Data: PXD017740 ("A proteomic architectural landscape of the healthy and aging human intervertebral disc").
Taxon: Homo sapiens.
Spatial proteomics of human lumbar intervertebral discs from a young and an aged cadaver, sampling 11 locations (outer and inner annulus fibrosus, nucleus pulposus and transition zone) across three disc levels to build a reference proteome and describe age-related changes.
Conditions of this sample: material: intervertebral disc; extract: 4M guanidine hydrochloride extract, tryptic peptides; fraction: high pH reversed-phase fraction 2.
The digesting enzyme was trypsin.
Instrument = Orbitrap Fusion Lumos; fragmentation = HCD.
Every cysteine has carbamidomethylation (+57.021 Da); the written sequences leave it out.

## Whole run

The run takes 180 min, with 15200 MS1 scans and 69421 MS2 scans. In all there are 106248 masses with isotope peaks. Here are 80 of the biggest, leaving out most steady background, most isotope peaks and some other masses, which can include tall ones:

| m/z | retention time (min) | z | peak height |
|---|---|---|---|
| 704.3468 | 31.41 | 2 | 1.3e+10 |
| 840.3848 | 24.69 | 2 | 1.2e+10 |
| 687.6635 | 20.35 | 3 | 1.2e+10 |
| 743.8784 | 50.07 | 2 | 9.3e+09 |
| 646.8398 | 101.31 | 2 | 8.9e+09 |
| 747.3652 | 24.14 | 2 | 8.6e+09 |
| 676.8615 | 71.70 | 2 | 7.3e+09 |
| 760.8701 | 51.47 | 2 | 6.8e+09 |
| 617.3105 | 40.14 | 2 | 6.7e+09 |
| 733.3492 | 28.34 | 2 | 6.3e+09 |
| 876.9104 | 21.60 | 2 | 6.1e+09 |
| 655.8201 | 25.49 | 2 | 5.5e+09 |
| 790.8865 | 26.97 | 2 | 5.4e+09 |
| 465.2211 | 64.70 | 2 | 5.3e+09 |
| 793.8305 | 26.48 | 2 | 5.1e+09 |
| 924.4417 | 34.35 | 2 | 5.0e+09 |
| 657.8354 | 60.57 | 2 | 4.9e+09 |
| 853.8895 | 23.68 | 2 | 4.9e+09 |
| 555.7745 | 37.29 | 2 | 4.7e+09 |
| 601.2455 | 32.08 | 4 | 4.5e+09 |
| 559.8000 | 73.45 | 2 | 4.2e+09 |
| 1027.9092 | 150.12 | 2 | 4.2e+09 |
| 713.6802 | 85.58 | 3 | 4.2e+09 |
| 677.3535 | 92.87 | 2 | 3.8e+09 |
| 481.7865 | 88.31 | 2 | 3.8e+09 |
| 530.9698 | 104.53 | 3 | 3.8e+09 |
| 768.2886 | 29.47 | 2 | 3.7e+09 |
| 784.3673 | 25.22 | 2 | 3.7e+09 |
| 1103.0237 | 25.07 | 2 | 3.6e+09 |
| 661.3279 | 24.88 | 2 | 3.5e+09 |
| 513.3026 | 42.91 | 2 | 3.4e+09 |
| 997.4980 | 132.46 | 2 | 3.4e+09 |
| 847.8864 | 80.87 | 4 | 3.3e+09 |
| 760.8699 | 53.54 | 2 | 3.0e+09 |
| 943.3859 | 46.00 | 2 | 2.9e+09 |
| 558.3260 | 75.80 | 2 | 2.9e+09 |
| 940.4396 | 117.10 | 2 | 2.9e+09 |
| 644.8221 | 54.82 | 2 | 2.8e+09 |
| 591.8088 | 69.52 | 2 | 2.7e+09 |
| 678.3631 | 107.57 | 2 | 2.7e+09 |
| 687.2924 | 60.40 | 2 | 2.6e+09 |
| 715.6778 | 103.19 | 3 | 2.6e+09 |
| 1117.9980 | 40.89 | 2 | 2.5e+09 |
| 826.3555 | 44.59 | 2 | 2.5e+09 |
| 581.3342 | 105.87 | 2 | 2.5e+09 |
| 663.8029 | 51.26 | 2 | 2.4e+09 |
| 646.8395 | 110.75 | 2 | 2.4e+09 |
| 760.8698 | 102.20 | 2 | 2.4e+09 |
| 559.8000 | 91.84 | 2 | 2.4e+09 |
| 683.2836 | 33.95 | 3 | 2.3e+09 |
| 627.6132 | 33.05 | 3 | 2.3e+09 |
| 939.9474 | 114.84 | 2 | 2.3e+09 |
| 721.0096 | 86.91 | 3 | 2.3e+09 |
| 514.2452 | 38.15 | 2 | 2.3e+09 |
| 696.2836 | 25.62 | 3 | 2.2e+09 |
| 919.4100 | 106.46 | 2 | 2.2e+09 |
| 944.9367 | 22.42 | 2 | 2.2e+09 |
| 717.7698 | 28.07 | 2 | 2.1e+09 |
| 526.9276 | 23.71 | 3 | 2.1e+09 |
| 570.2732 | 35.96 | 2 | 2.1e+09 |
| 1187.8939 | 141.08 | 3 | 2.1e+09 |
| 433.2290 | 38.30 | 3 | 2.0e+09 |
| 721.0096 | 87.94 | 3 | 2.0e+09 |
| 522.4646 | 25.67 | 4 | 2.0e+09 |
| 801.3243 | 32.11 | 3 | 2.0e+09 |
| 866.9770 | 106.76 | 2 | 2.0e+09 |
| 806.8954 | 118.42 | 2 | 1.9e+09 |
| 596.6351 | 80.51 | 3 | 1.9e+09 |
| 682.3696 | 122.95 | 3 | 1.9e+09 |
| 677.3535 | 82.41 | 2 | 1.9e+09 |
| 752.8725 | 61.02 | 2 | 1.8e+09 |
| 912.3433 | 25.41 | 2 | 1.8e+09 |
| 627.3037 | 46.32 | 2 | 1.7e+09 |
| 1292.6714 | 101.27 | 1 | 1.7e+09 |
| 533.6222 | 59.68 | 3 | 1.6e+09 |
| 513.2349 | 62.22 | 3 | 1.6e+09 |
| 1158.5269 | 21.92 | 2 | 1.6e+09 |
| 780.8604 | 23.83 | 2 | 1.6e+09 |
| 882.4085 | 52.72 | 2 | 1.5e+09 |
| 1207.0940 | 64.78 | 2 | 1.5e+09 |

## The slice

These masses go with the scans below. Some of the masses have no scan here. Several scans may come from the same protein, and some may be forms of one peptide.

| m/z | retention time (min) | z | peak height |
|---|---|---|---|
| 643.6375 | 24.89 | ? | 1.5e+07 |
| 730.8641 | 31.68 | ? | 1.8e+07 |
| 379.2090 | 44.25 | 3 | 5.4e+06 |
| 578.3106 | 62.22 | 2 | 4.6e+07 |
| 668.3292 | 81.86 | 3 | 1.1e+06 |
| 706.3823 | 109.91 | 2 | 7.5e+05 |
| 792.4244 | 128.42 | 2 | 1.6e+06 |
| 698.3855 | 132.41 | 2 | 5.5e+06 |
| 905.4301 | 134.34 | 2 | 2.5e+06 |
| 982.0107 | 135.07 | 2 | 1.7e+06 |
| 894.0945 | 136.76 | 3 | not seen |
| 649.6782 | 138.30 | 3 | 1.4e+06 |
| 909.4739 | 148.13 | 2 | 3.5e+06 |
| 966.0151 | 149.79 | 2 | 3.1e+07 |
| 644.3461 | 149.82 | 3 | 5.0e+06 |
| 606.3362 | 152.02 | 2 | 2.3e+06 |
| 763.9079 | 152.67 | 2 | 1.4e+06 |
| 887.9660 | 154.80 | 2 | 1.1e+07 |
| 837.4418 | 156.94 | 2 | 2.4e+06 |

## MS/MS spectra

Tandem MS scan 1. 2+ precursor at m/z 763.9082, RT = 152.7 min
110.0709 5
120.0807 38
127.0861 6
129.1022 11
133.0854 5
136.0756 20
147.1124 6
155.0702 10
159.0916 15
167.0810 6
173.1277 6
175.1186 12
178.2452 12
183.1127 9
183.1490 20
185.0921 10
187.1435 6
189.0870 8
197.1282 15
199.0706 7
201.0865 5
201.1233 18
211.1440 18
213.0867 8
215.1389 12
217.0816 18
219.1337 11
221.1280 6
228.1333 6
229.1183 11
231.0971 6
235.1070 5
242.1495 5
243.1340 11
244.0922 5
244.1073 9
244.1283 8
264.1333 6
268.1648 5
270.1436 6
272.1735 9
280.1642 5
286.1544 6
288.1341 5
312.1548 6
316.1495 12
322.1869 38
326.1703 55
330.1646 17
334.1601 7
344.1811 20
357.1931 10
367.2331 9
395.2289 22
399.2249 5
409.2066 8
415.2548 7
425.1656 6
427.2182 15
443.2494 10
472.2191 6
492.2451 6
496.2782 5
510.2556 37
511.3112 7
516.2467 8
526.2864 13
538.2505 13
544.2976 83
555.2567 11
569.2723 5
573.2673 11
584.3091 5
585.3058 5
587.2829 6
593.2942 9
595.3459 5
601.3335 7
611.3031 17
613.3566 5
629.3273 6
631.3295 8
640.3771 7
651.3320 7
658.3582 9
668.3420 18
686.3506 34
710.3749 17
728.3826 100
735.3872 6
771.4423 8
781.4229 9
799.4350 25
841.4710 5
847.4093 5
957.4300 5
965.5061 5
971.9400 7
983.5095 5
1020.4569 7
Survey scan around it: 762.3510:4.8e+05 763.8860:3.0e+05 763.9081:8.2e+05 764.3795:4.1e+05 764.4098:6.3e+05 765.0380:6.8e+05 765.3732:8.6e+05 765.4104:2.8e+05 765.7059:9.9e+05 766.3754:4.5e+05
Interpretation: ITEVWGIPSPIDTV
Match probability: 0.99
Matched peaks: 159.09 imm(W) | 167.08 int PS-H2O | 183.15 int IP-CO | 185.09 int PS | 187.14 a2 | 189.09 int DT-CO | 197.13 b2-H2O | 199.07 int DT-H2O | 201.12 y2-H2O | 211.14 int IP | 213.09 int TE-H2O | 215.14 b2 | 217.08 int DT | 219.13 y2 | 229.12 int EV | 231.10 int TE | 244.11 int WG | 268.16 int GIP | 286.15 int VW | 312.15 int TEV-H2O | 316.15 y3-H2O | 326.17 b3-H2O | 330.16 int TEV | 334.16 y3 | 344.18 b3 | 357.19 int WGI | 395.23 int IPSP | 415.25 a4 | 427.22 int PIDT | 443.25 b4 | 472.22 int EVWG | 510.26 int PSPID | 516.25 int TEVW | 526.29 y5-H2O | 544.30 y5 | 601.33 a5 | 611.30 int PSPIDT | 629.33 b5 | 631.33 y6 | 658.36 a6 | 668.34 b6-H2O | 686.35 b6 | 710.37 y7-H2O | 728.38 y7 | 771.44 a7 | 781.42 b7-H2O | 799.44 b7 | 841.47 y8 | 965.51 b9-H2O

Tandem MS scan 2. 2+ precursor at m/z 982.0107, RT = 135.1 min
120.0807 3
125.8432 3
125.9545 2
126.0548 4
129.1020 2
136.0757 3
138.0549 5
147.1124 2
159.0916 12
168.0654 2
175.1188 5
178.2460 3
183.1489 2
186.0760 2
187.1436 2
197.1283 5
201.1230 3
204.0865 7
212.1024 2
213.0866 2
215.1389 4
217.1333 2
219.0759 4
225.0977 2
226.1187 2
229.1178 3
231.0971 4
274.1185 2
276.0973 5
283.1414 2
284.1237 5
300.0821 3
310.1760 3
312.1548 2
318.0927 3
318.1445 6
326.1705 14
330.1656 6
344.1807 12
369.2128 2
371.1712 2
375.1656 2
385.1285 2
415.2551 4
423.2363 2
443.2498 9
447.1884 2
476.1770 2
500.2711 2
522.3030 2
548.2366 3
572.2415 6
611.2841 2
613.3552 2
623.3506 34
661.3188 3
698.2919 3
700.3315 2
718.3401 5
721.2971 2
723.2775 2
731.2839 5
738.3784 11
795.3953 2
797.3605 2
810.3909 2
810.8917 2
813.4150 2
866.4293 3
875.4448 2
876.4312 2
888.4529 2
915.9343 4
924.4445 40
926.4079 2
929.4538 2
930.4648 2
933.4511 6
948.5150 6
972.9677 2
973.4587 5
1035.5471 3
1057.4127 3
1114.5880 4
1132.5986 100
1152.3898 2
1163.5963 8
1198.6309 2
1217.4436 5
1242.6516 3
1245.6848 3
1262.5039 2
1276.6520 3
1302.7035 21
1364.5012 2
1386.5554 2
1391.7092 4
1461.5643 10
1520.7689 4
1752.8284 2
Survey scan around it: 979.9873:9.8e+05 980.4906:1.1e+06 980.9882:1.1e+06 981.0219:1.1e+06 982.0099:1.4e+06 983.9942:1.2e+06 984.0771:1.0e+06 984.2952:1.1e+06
Compared with scan 1, this peptide measures about 436.21 Da heavier. The peaks in common include that scan's b2, b3 and b4.
Interpretation: ITEVW(diox)GIPSPIDTVFTR
Match probability: 0.90
Matched peaks: 120.08 imm(F) | 159.09 imm(W) | 175.12 y1 | 187.14 a2 | 197.13 b2-H2O | 201.12 int TV | 213.09 int TE-H2O | 215.14 b2 | 229.12 int EV | 231.10 int TE | 276.10 int W(diox)G | 312.15 int TEV-H2O | 318.14 int VW(diox) | 326.17 b3-H2O | 330.17 int TEV | 344.18 b3 | 375.17 int VW(diox)G | 415.26 a4 | 423.24 y3 | 443.25 b4 | 447.19 int EVW(diox) | 522.30 y4 | 548.24 int TEVW(diox) | 623.35 y5 | 661.32 b5 | 700.33 b6-H2O | 718.34 b6 | 738.38 y6 | 813.42 b7-H2O | 866.43 y15-NH3++ | 948.52 y8 | 1035.55 y9 | 1114.59 y10-H2O | 1132.60 y10 | 1245.68 y11 | 1302.70 y12 | 1520.77 y13

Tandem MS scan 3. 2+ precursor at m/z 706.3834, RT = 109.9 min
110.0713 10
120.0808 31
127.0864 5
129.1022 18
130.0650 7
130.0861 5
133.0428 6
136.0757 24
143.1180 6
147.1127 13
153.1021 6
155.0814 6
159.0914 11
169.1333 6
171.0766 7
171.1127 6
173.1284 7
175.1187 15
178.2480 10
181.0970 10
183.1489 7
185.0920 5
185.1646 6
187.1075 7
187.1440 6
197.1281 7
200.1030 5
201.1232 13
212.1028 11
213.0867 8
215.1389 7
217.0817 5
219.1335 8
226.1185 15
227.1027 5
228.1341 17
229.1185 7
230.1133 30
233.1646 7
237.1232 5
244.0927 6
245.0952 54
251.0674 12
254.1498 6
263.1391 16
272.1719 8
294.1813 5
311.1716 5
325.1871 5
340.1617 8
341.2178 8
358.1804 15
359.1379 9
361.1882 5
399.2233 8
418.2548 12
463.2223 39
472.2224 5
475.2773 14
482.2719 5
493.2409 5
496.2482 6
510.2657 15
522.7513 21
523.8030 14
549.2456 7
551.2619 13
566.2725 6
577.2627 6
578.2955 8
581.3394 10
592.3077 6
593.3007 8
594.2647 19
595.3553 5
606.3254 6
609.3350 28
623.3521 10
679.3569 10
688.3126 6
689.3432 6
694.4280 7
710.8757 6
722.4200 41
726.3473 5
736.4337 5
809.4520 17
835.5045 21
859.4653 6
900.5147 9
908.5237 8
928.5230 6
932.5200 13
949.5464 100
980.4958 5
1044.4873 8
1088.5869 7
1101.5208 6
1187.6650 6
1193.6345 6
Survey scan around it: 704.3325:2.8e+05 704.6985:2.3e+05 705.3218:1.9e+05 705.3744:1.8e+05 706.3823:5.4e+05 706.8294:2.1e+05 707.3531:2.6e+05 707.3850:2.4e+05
Interpretation: VPNQGIIINPM(ox)LS
Match probability: 0.95
Matched peaks: 169.13 a2 | 197.13 b2 | 201.12 y2-H2O | 219.13 y2 | 311.17 b3 | 325.19 int INP | 340.16 int PNQ | 341.22 int IIN | 358.18 int PM(ox)L | 359.14 int NPM(ox) | 399.22 y4-CH4SO | 463.22 y4 | 472.22 int INPM(ox) | 496.25 b5 | 510.27 int PNQGI | 577.26 y5 | 581.34 a6 | 592.31 b6-NH3 | 609.34 b6 | 623.35 int PNQGII | 694.43 a7 | 722.42 b7 | 835.50 b8 | 932.52 b9-NH3 | 949.55 b9 | 1193.63 b11

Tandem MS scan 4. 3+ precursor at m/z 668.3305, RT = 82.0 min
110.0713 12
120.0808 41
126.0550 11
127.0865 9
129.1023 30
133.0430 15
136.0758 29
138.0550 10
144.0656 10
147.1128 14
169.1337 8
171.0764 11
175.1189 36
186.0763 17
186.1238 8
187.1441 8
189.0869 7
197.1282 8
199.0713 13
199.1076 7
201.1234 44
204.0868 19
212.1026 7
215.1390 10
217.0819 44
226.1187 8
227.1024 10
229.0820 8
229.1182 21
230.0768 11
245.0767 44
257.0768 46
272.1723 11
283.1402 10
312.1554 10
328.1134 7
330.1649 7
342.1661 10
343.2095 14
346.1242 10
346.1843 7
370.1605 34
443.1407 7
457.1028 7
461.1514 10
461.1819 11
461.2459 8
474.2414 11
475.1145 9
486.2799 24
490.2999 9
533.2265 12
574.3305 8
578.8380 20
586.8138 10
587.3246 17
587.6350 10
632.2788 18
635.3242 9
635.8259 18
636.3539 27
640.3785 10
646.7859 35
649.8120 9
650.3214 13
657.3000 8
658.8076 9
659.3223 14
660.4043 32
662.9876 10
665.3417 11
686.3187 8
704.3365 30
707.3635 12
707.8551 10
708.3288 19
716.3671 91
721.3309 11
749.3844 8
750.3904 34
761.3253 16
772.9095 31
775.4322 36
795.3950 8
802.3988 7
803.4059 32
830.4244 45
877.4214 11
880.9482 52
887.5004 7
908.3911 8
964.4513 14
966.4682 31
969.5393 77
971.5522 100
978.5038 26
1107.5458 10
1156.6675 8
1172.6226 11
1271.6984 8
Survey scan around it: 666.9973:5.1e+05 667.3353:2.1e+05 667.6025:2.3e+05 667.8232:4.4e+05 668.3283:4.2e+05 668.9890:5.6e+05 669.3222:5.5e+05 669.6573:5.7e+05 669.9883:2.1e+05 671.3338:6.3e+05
Interpretation: DETNICNGKPVDGLTTLR
Match probability: 0.90
Matched peaks: 133.04 imm(C(cam)) | 175.12 y1 | 186.12 y3-H2O++ | 217.08 a2 | 245.08 b2 | 312.16 int PVD | 328.11 b3-H2O | 346.12 b3 | 443.14 b4-NH3 | 486.28 y9++ | 490.30 y4 | 578.84 y11++ | 660.40 y6 | 707.36 y13-NH3++ | 775.43 y7 | 971.55 y9 | 1156.67 y11

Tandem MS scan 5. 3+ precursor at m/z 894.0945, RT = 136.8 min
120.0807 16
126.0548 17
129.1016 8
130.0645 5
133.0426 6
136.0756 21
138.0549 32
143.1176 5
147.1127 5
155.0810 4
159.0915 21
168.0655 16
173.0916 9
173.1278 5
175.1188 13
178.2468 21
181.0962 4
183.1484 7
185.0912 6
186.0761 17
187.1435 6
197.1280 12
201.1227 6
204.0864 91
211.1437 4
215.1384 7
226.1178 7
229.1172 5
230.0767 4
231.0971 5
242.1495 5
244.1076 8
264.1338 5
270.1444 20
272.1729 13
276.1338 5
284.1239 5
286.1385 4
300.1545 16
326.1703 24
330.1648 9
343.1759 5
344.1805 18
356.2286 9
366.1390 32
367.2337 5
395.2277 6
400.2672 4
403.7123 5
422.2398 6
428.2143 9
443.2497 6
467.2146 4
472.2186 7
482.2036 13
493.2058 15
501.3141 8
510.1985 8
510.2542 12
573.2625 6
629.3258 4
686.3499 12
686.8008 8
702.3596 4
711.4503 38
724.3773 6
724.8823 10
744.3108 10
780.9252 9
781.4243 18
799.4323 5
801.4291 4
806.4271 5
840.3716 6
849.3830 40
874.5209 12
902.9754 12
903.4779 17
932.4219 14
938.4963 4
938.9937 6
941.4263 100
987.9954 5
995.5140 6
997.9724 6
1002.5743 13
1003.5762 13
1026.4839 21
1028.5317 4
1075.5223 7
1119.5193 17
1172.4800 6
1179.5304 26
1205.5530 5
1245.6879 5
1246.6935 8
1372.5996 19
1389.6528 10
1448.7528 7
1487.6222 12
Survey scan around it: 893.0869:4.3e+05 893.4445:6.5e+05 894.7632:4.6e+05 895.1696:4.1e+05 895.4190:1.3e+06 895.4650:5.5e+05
Against scan 1, this peptide measures about 1153.46 Da heavier. Recurring here: scan 1's b2, b3, b4, b5, b6 and b7. Shifted by that mass: scan 1's y2 to 1372.60 (y11 here), y3 to 1487.62 (y12 here).
Interpretation: ITEVWGIPSPIDTVFTRCN(deam)CEGK
Match probability: 0.95
Matched peaks: 120.08 imm(F) | 129.10 y1-H2O | 133.04 imm(C(cam)) | 147.11 y1 | 159.09 imm(W) | 187.14 a2 | 197.13 b2-H2O | 215.14 b2 | 326.17 b3-H2O | 330.16 int TEV | 343.18 int VWG | 344.18 b3 | 395.23 int IPSP | 443.25 b4 | 472.22 int EVWG | 493.21 y4 | 510.25 int PSPID | 629.33 b5 | 686.35 b6 | 686.80 y11++ | 744.31 y12++ | 781.42 b7-H2O | 799.43 b7 | 840.37 y14-H2O++ | 849.38 y14++ | 932.42 y16-H2O++ | 941.43 y16++ | 997.97 y17++ | 1026.48 y18++ | 1119.52 y19++ | 1172.48 y9 | 1372.60 y11 | 1487.62 y12

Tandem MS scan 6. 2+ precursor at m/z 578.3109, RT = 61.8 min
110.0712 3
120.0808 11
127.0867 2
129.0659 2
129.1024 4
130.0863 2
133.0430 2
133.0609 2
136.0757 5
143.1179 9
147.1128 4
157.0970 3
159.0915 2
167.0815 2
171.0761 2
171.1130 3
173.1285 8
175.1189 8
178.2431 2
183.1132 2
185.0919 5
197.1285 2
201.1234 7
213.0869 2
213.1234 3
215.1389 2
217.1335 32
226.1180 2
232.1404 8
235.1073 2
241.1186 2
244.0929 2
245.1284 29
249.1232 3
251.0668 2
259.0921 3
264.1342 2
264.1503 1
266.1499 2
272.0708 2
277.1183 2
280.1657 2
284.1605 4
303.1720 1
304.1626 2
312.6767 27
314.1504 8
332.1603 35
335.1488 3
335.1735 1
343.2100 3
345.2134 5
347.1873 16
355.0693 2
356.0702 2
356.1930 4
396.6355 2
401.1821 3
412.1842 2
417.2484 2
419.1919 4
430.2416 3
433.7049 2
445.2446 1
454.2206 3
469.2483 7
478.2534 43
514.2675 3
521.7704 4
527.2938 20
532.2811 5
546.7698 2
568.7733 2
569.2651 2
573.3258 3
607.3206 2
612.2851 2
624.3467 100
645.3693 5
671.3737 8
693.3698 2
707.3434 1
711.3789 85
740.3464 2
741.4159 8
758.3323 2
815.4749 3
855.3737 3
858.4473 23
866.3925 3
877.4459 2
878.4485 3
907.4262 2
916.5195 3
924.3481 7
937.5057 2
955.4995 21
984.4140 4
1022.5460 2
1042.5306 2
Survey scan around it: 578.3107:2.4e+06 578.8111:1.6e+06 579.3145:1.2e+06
Interpretation: LSPFSPPSPAR
Match probability: 0.99
Matched peaks: 120.08 imm(F) | 157.10 int SP-CO | 167.08 int SP-H2O | 173.13 a2 | 175.12 y1 | 183.11 b2-H2O | 185.09 int SP | 201.12 b2 | 217.13 int PF-CO | 235.11 int FS | 245.13 int PF | 264.15 y5++ | 280.17 b3-H2O | 304.16 y6-NH3++ | 312.68 y6++ | 314.15 int SPF-H2O | 332.16 int SPF | 343.21 y3 | 347.19 y7-H2O++ | 356.19 y7++ | 417.25 a4 | 419.19 int SPFS | 430.24 y4 | 445.24 b4 | 469.25 y9-H2O++ | 478.25 y9++ | 514.27 b5-H2O | 521.77 y10++ | 527.29 y5 | 532.28 b5 | 607.32 y6-NH3 | 624.35 y6 | 693.37 y7-H2O | 711.38 y7 | 858.45 y8 | 955.50 y9 | 1042.53 y10

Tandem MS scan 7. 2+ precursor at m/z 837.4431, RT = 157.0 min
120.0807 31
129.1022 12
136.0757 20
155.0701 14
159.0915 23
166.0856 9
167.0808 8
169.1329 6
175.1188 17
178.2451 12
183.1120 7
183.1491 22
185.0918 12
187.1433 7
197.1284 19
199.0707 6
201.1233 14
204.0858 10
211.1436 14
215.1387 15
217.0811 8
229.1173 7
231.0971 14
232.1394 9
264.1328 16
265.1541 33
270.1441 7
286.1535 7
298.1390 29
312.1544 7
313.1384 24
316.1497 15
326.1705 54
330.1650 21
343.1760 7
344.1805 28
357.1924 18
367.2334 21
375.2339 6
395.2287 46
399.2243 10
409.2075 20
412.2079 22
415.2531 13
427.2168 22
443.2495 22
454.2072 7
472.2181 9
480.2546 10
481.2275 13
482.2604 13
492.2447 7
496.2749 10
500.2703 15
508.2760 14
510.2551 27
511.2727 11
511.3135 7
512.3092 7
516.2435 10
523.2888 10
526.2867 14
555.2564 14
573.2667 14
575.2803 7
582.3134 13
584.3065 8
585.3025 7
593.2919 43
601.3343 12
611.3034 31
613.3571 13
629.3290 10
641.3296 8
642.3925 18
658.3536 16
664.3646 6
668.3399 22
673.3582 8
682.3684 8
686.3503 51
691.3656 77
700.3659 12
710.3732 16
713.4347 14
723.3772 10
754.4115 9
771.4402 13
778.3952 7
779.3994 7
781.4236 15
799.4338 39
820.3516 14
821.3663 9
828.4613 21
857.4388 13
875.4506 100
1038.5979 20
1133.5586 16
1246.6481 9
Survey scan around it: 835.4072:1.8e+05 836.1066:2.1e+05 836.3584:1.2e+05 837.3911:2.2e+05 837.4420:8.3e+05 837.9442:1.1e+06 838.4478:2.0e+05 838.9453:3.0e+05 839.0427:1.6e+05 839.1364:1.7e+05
Against scan 1, this peptide measures about 147.07 Da heavier. Recurring here: that scan's b2, b3, b4, b5, b6 and b7. Shifted by that mass: scan 1's y3 to 481.23 (y4 here), y5 to 691.37 (y6 here), y6 to 778.40 (y7 here), y7 to 875.45 (y8 here).
Interpretation: ITEVWGIPSPIDTVF
Match probability: 0.99
Matched peaks: 120.08 imm(F) | 159.09 imm(W) | 166.09 y1 | 187.14 a2 | 197.13 b2-H2O | 215.14 b2 | 265.15 y2 | 298.14 int DTV-H2O | 312.15 int TEV-H2O | 316.15 int DTV | 326.17 b3-H2O | 330.17 int TEV | 343.18 int VWG | 344.18 b3 | 357.19 int WGI | 395.23 int IPSP | 415.25 a4 | 427.22 int PIDT | 443.25 b4 | 472.22 int EVWG | 481.23 y4 | 510.26 int PSPID | 516.24 int TEVW | 526.29 int PIDTV | 601.33 a5 | 611.30 int PSPIDT | 629.33 b5 | 658.35 a6 | 668.34 b6-H2O | 673.36 y6-H2O | 686.35 b6 | 691.37 y6 | 771.44 a7 | 778.40 y7 | 781.42 b7-H2O | 799.43 b7 | 857.44 y8-H2O | 875.45 y8

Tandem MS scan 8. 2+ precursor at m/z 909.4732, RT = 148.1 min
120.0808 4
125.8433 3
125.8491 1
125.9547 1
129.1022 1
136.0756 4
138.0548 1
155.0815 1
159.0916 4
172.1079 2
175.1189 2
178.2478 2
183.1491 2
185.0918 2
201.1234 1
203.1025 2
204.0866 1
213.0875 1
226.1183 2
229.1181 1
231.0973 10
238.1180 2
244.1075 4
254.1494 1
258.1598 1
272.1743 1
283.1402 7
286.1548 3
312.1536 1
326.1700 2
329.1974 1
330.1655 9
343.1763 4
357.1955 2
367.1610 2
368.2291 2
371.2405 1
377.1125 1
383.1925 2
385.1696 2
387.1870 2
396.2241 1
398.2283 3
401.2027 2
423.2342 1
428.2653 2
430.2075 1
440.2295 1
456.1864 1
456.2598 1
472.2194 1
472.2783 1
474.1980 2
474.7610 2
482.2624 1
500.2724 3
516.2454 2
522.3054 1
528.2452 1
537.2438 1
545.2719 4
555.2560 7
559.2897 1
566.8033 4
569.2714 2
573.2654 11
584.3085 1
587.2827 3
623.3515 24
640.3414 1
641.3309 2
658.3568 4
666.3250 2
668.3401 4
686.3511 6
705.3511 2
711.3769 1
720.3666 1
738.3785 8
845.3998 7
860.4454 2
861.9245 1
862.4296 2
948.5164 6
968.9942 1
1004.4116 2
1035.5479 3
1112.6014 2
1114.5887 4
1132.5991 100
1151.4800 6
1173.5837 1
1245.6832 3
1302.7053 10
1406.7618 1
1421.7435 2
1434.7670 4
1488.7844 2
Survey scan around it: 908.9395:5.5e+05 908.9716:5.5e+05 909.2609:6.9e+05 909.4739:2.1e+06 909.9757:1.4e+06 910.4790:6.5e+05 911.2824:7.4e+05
Relative to scan 2, this peptide measures about 145.08 Da lighter. Shared peaks include that scan's y4, y5, y6, y8, y9, y10, y11 and y12. Moved by the same mass: that scan's b5 to 516.25 (b4 here), b6 to 573.27 (b5 here).
Interpretation: TEVWGIPSPIDTVFTR
Match probability: 0.99
Matched peaks: 120.08 imm(F) | 159.09 imm(W) | 175.12 y1 | 185.09 int PS | 201.12 int TV | 203.10 a2 | 213.09 b2-H2O | 229.12 int EV | 231.10 b2 | 244.11 int WG | 258.16 int VW-CO | 286.15 int VW | 312.15 b3-H2O | 326.17 int PID | 330.17 b3 | 343.18 int VWG | 423.23 y3 | 456.26 int VWGI | 472.22 int EVWG | 474.76 y8++ | 516.25 b4 | 522.31 y4 | 545.27 a5 | 555.26 b5-H2O | 566.80 y10++ | 573.27 b5 | 623.35 y5 | 658.36 a6 | 668.34 b6-H2O | 686.35 b6 | 720.37 y6-H2O | 738.38 y6 | 948.52 y8 | 1035.55 y9 | 1114.59 y10-H2O | 1132.60 y10 | 1245.68 y11 | 1302.71 y12 | 1488.78 y13

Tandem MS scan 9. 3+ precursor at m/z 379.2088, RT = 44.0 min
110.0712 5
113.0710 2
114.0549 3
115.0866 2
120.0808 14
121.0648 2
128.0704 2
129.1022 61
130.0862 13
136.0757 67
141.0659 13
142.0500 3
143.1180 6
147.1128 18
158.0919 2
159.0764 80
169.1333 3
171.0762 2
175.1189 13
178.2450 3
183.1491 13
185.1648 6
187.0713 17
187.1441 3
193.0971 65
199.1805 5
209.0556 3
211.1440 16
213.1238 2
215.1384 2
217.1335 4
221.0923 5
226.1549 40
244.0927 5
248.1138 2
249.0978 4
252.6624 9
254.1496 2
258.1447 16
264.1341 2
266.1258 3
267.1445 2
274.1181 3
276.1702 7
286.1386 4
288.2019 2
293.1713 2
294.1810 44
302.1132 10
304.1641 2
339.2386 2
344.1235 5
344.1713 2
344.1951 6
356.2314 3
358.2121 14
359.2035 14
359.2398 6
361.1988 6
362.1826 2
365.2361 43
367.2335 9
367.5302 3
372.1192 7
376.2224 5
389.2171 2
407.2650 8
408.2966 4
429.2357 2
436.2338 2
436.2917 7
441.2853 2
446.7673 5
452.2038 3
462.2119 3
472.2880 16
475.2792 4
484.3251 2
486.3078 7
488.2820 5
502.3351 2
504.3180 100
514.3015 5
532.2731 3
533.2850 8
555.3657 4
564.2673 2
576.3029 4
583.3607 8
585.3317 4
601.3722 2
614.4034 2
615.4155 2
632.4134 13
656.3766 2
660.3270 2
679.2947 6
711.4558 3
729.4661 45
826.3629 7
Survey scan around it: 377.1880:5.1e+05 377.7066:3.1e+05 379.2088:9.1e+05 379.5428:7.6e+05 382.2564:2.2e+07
Interpretation: DAGYPKPIFK
Match probability: 0.99
Matched peaks: 120.08 imm(F) | 129.10 y1-H2O | 130.09 y1-NH3 | 136.08 imm(Y) | 147.11 y1 | 159.08 a2 | 183.15 int PI-CO | 187.07 b2 | 193.10 int GY-CO | 211.14 int PI | 221.09 int GY | 226.15 int PK | 244.09 b3 | 252.66 y4++ | 276.17 y2-H2O | 294.18 y2 | 339.24 int KPI | 358.21 int PIF | 365.24 y6++ | 389.22 int YPK | 407.27 y3 | 436.29 int PKPI | 446.77 y7++ | 475.28 y8++ | 486.31 y4-H2O | 504.32 y4 | 583.36 int PKPIF | 632.41 y5 | 729.47 y6

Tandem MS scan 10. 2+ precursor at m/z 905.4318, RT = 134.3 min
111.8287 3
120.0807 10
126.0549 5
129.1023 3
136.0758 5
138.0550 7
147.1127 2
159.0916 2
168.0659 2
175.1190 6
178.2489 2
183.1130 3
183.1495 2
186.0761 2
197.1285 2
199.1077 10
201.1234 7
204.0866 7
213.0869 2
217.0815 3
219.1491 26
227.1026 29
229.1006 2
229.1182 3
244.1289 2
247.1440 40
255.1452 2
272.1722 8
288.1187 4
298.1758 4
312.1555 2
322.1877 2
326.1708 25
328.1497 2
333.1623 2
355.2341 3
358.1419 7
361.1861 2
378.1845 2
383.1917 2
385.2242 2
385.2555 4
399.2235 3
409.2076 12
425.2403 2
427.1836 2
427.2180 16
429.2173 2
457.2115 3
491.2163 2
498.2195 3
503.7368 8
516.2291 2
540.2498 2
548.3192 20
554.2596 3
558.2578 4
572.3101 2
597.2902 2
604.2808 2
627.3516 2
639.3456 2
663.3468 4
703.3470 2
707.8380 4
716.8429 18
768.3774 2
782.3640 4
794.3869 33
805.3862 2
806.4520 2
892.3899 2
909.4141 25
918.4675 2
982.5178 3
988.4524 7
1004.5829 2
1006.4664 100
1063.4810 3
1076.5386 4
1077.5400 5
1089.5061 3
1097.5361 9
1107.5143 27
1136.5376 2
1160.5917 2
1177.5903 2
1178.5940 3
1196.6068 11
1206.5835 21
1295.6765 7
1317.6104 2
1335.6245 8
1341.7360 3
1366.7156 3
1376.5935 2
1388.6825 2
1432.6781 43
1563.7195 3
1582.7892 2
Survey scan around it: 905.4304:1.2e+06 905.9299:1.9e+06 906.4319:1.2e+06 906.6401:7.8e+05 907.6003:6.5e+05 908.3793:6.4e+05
Interpretation: VFMPEVTPDMDYLPR
Match probability: 0.99
Matched peaks: 120.08 imm(F) | 136.08 imm(Y) | 175.12 y1 | 183.11 int VT-H2O | 199.11 int TP | 201.12 int VT | 213.09 int PD | 219.15 a2 | 227.10 int PE | 229.10 int MP | 229.12 int EV | 247.14 b2 | 255.15 y2-NH3 | 272.17 y2 | 298.18 int VTP | 326.17 int PEV | 358.14 int MPE | 378.18 b3 | 385.26 y3 | 427.22 int PEVT | 457.21 int MPEV | 503.74 y8++ | 548.32 y4 | 554.26 y9++ | 604.28 b5 | 663.35 y5 | 703.35 b6 | 707.84 y12-H2O++ | 716.84 y12++ | 782.36 y13++ | 794.39 y6 | 892.39 y7-NH3 | 909.41 y7 | 988.45 y8-H2O | 1006.47 y8 | 1089.51 y9-H2O | 1107.51 y9 | 1206.58 y10 | 1317.61 y11-H2O | 1335.62 y11 | 1432.68 y12 | 1563.72 y13

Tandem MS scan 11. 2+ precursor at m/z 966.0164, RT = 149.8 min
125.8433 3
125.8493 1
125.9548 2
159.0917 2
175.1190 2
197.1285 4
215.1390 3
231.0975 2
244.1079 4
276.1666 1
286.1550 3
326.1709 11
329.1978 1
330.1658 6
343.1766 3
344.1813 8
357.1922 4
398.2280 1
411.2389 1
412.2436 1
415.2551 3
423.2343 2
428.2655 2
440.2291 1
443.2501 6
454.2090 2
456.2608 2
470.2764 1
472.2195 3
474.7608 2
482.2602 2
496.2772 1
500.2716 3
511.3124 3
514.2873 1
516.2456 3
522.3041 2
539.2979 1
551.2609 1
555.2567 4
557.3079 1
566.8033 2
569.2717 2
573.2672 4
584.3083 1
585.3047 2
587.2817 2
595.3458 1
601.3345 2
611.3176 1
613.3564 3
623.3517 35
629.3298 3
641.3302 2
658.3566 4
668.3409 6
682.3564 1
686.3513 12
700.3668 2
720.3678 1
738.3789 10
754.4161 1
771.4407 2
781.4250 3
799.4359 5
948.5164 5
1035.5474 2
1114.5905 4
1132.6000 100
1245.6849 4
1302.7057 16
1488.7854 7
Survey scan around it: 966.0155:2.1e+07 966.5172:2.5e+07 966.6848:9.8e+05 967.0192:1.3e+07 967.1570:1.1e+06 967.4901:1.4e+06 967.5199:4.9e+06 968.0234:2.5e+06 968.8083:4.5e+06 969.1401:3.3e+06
Compared with scan 2, this peptide measures about 31.99 Da lighter. Recurring here: scan 2's y4, y5, y6, y8, y9, y10, y11 and y12. Shifted by that mass: scan 2's b5 to 629.33, b6 to 686.35, y13 to 1488.79.
Interpretation: ITEVWGIPSPIDTVFTR
Match probability: 0.99
Matched peaks: 159.09 imm(W) | 175.12 y1 | 197.13 b2-H2O | 215.14 b2 | 231.10 int TE | 244.11 int WG | 276.17 y2 | 286.16 int VW | 326.17 b3-H2O | 330.17 int TEV | 343.18 int VWG | 344.18 b3 | 357.19 int WGI | 415.26 a4 | 423.23 y3 | 443.25 b4 | 456.26 int VWGI | 472.22 int EVWG | 474.76 y8++ | 516.25 int TEVW | 522.30 y4 | 566.80 y10++ | 601.33 a5 | 611.32 b5-H2O | 623.35 y5 | 629.33 b5 | 658.36 a6 | 668.34 b6-H2O | 686.35 b6 | 720.37 y6-H2O | 738.38 y6 | 771.44 a7 | 781.43 b7-H2O | 799.44 b7 | 948.52 y8 | 1035.55 y9 | 1114.59 y10-H2O | 1132.60 y10 | 1245.68 y11 | 1302.71 y12 | 1488.79 y13

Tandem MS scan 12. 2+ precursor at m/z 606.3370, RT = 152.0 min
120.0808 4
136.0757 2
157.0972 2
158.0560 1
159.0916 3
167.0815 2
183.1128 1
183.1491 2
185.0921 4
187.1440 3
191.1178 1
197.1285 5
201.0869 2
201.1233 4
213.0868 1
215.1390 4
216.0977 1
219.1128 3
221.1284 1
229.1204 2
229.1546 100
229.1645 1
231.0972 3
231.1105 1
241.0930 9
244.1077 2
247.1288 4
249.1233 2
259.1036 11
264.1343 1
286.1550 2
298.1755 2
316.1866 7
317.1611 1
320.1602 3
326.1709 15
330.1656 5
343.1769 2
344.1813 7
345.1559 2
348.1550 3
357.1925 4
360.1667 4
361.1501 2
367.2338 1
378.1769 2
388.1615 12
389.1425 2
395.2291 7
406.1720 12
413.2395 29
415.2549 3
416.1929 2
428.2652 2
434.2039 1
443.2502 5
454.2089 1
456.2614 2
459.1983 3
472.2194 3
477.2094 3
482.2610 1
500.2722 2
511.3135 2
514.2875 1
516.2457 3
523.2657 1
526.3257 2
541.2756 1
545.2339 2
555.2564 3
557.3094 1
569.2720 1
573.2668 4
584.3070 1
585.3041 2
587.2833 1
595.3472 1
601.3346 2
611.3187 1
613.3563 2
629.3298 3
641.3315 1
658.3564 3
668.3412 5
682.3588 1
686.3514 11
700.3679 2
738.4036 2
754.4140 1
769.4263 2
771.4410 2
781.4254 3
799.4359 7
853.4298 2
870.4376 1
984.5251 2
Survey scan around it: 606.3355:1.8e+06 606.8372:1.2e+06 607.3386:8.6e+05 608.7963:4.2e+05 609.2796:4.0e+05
Against scan 1, this peptide measures about 315.14 Da lighter. Recurring here: scan 1's b2, b3, b4, b5, b6 and b7. Moved by the same mass: that scan's y5 to 229.15 (y2 here), y6 to 316.19 (y3 here), y7 to 413.24 (y4 here), y8 to 526.33 (y5 here).
Interpretation: ITEVWGIPSPI
Match probability: 0.99
Matched peaks: 157.10 int PS-CO | 159.09 imm(W) | 167.08 int PS-H2O | 185.09 int PS | 187.14 a2 | 197.13 b2-H2O | 201.12 int EV-CO | 213.09 int TE-H2O | 215.14 b2 | 229.12 int EV | 229.15 y2 | 231.10 int TE | 244.11 int WG | 286.16 int VW | 298.18 y3-H2O | 316.19 y3 | 326.17 b3-H2O | 330.17 int TEV | 343.18 int VWG | 344.18 b3 | 357.19 int WGI | 395.23 y4-H2O | 413.24 y4 | 415.25 a4 | 443.25 b4 | 456.26 int VWGI | 472.22 int EVWG | 516.25 int TEVW | 526.33 y5 | 601.33 a5 | 611.32 b5-H2O | 629.33 b5 | 658.36 a6 | 668.34 b6-H2O | 686.35 b6 | 769.43 y7 | 771.44 a7 | 781.43 b7-H2O | 799.44 b7

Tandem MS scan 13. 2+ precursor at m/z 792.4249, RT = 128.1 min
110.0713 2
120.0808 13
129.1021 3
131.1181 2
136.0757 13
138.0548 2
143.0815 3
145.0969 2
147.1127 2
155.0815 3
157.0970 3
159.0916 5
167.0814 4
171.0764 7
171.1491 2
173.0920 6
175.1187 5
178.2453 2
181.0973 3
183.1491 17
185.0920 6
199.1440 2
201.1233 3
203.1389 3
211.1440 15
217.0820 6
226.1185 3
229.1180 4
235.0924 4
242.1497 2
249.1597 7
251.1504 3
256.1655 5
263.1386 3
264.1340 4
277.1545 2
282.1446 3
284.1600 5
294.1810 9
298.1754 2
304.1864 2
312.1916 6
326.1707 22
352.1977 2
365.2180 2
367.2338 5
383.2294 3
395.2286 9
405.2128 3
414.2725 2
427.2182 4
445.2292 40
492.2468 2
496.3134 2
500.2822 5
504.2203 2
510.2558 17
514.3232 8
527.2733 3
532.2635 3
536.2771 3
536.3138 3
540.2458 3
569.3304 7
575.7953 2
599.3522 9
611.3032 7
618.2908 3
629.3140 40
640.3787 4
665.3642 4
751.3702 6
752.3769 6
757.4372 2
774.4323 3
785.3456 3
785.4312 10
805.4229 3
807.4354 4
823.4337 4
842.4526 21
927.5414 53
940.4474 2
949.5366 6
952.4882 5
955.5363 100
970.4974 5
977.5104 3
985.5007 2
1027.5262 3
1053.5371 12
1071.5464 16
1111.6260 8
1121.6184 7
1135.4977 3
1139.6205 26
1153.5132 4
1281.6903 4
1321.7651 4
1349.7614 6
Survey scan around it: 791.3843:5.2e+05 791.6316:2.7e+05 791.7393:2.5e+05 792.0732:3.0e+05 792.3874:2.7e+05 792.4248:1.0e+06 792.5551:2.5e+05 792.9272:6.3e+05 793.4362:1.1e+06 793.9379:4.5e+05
Interpretation: RITEVWGIPSPIDT
Match probability: 0.99
Matched peaks: 159.09 imm(W) | 217.08 y2-H2O | 235.09 y2 | 264.13 int PSP-H2O | 282.14 int PSP | 298.18 int IPS | 326.17 int PID | 395.23 int IPSP | 427.22 y4-H2O | 445.23 y4 | 500.28 b4 | 510.26 int PSPID | 532.26 y5 | 599.35 b5 | 611.30 y6-H2O | 629.31 y6 | 757.44 a6 | 785.43 b6 | 842.45 b7 | 927.54 a8 | 955.54 b8 | 985.50 y9 | 1111.63 a10 | 1121.62 b10-H2O | 1139.62 b10 | 1321.77 a12 | 1349.76 b12

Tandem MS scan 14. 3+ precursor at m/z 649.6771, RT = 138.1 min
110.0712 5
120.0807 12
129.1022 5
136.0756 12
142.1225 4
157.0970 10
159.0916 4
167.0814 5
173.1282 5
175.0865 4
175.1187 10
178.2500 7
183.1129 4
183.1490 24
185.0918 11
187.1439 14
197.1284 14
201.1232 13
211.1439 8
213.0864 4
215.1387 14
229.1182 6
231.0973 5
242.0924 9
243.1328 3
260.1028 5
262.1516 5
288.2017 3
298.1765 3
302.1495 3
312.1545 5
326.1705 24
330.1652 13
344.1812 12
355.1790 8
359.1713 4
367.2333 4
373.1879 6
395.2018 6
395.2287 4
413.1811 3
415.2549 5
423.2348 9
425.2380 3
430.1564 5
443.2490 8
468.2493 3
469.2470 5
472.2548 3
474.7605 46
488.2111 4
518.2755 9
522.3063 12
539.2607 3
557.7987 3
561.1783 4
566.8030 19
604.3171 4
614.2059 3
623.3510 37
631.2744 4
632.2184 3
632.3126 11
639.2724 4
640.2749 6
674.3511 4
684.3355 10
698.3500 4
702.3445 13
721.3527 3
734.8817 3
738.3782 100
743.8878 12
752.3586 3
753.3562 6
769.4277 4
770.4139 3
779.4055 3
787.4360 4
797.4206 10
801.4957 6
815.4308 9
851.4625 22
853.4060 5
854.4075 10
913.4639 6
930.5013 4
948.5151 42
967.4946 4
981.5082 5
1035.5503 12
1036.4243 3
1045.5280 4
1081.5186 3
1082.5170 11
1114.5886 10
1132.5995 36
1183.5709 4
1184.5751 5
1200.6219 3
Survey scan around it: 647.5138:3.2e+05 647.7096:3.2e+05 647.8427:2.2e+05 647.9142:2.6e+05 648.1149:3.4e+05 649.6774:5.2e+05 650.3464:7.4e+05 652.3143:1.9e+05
Relative to scan 11, the neutral mass is about 15.99 Da heavier. Recurring here: scan 11's y4, y5, y6, y8, y8++, y9, y10 and y10++. Shifted by that mass: that scan's b6 to 702.34, b7 to 815.43.
Interpretation: ITEVW(ox)GIPSPIDTVFTR
Match probability: 0.75
Runners-up: something unlisted (confidence 0.25)
Matched peaks: 120.08 imm(F) | 157.10 int PS-CO | 159.09 imm(W) | 167.08 int PS-H2O | 173.13 int TV-CO | 175.12 y1 | 183.11 int TV-H2O | 183.15 int IP-CO | 185.09 int PS | 187.14 a2 | 197.13 b2-H2O | 201.12 int TV | 211.14 int IP | 213.09 int TE-H2O | 215.14 b2 | 229.12 int EV | 231.10 int TE | 260.10 int W(ox)G | 298.18 int IPS | 302.15 int VW(ox) | 312.15 int TEV-H2O | 326.17 b3-H2O | 330.17 int TEV | 344.18 b3 | 359.17 int VW(ox)G | 373.19 int W(ox)GI | 395.23 int IPSP | 415.25 a4 | 423.23 y3 | 425.24 b4-H2O | 443.25 b4 | 472.25 int VW(ox)GI | 474.76 y8++ | 488.21 int EVW(ox)G | 518.28 y9++ | 522.31 y4 | 557.80 y10-H2O++ | 566.80 y10++ | 623.35 y5 | 674.35 a6 | 684.34 b6-H2O | 702.34 b6 | 721.35 y6-NH3 | 738.38 y6 | 743.89 y13-H2O++ | 787.44 a7 | 797.42 b7-H2O | 815.43 b7 | 851.46 y7 | 930.50 y8-H2O | 948.52 y8 | 981.51 b9-H2O | 1035.55 y9 | 1114.59 y10-H2O | 1132.60 y10

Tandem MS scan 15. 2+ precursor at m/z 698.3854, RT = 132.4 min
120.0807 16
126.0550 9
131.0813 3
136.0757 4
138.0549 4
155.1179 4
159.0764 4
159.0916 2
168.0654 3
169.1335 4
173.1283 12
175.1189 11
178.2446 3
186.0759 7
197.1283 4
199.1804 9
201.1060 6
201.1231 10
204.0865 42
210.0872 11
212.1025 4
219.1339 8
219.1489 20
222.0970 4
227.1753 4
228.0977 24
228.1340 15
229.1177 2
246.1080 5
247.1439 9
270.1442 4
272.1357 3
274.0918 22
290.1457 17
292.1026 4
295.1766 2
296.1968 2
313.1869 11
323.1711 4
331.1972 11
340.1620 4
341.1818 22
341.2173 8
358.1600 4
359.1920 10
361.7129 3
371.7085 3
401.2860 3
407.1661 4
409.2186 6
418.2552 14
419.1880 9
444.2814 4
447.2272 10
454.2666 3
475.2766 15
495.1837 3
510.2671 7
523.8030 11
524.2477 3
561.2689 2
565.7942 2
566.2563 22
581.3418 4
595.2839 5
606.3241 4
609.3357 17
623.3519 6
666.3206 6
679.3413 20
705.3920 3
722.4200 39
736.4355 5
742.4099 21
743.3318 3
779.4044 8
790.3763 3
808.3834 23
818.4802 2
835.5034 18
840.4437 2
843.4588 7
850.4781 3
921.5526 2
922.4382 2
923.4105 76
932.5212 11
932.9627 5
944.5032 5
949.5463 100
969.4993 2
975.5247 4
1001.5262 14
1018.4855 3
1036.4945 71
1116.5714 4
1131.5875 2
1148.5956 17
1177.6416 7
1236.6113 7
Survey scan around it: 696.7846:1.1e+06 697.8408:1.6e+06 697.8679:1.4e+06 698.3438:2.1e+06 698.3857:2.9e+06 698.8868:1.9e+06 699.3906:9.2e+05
Against scan 3, the neutral mass is about 16.00 Da lighter. Shared peaks include scan 3's b2, b6, b7, b8, b9 and y2. Shifted by that mass: that scan's b11 to 1177.64, y4 to 447.23, y5 to 561.27.
Interpretation: VPNQGIIINPMLS
Match probability: 0.98
Matched peaks: 169.13 a2 | 197.13 b2 | 201.12 y2-H2O | 219.13 y2 | 340.16 int PNQ | 341.22 int IIN | 447.23 y4 | 510.27 int PNQGI | 561.27 y5 | 581.34 a6 | 609.34 b6 | 623.35 int PNQGII | 705.39 b7-NH3 | 722.42 b7 | 818.48 b8-NH3 | 835.50 b8 | 921.55 a9 | 932.52 b9-NH3 | 949.55 b9 | 1177.64 b11

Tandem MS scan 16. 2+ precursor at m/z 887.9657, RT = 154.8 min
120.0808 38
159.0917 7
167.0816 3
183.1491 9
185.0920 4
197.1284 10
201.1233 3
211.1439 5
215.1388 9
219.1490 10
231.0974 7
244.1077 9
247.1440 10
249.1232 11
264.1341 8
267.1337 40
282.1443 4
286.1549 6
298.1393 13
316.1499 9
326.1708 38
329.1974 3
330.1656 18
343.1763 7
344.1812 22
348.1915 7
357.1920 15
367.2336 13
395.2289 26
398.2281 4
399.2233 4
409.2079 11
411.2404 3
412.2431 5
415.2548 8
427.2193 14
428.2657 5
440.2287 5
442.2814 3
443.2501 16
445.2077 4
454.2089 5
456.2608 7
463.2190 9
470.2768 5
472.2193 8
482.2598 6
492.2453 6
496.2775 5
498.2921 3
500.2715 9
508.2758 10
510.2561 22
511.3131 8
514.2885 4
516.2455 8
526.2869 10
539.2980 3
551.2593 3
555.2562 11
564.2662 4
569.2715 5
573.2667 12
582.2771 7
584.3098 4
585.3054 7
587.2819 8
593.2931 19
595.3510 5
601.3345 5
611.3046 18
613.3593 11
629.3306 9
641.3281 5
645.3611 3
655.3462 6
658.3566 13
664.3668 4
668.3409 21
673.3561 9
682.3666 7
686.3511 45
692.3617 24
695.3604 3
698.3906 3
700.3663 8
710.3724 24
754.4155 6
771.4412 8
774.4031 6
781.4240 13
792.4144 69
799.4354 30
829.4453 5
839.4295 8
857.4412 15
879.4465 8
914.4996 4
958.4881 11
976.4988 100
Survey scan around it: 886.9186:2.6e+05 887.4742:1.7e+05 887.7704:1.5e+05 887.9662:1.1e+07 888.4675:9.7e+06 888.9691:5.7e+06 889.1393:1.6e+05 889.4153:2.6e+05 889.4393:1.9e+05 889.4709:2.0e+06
Compared with scan 7, this peptide measures about 101.05 Da heavier. Recurring here: scan 7's b2, b3, b4, b5, b6 and b7. Moved by the same mass: scan 7's y1 to 267.13 (y2 here), y4 to 582.28 (y5 here), y6 to 792.41 (y7 here), y7 to 879.45 (y8 here), y8 to 976.50 (y9 here).
Interpretation: ITEVWGIPSPIDTVFT
Match probability: 0.99
Matched peaks: 120.08 imm(F) | 159.09 imm(W) | 167.08 int PS-H2O | 183.15 int IP-CO | 185.09 int PS | 197.13 b2-H2O | 201.12 int TV | 211.14 int IP | 215.14 b2 | 219.15 int VF-CO | 231.10 int TE | 244.11 int WG | 247.14 int VF | 249.12 y2-H2O | 264.13 int PSP-H2O | 267.13 y2 | 282.14 int PSP | 286.15 int VW | 298.14 int DTV-H2O | 316.15 int DTV | 326.17 b3-H2O | 330.17 int TEV | 343.18 int VWG | 344.18 b3 | 348.19 y3-H2O | 357.19 int WGI | 395.23 int IPSP | 415.25 a4 | 427.22 int PIDT | 443.25 b4 | 456.26 int VWGI | 463.22 int DTVF | 472.22 int EVWG | 510.26 int PSPID | 516.25 int TEVW | 526.29 int PIDTV | 564.27 y5-H2O | 582.28 y5 | 601.33 a5 | 611.30 int PSPIDT | 629.33 b5 | 658.36 a6 | 668.34 b6-H2O | 673.36 int PIDTVF | 686.35 b6 | 695.36 y6 | 771.44 a7 | 774.40 y7-H2O | 781.42 b7-H2O | 792.41 y7 | 799.44 b7 | 879.45 y8 | 958.49 y9-H2O | 976.50 y9

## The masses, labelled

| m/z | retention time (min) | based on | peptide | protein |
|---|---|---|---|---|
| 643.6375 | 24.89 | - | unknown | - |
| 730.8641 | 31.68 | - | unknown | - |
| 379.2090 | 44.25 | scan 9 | DAGYPKPIFK | PRG4 |
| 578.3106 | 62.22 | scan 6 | LSPFSPPSPAR | PRG4 |
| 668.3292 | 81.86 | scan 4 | DETNICNGKPVDGLTTLR | PRG4 |
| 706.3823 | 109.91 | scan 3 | VPNQGIIINPM(ox)LS | PRG4 |
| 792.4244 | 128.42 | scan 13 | RITEVWGIPSPIDT | PRG4 |
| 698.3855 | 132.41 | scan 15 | VPNQGIIINPMLS | PRG4 |
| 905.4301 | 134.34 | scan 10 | VFMPEVTPDMDYLPR | PRG4 |
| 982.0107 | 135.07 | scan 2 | ITEVW(diox)GIPSPIDTVFTR | PRG4 |
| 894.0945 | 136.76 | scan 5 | ITEVWGIPSPIDTVFTRCN(deam)CEGK | PRG4 |
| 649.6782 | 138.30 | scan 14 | ITEVW(ox)GIPSPIDTVFTR (uncertain) | PRG4, if the peptide is right |
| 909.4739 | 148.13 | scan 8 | TEVWGIPSPIDTVFTR | PRG4 |
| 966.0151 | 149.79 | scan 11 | ITEVWGIPSPIDTVFTR | PRG4 |
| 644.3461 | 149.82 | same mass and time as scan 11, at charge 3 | ITEVWGIPSPIDTVFTR | PRG4 |
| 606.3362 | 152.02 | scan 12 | ITEVWGIPSPI | PRG4 |
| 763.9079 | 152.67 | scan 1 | ITEVWGIPSPIDTV | PRG4 |
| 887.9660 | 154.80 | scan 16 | ITEVWGIPSPIDTVFT | PRG4 |
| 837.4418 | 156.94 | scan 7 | ITEVWGIPSPIDTVF | PRG4 |

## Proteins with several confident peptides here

- Scans 1, 2, 3, 4, 5, 6, 7, 8, 9, 10, 11, 12, 13, 15 and 16: 13 peptides of Proteoglycan 4 (PRG4, Q92954). These scans cover residues 1113-1158, 1173-1207 and 1225-1234 of its 1404 residues. Scan 14 may belong here too.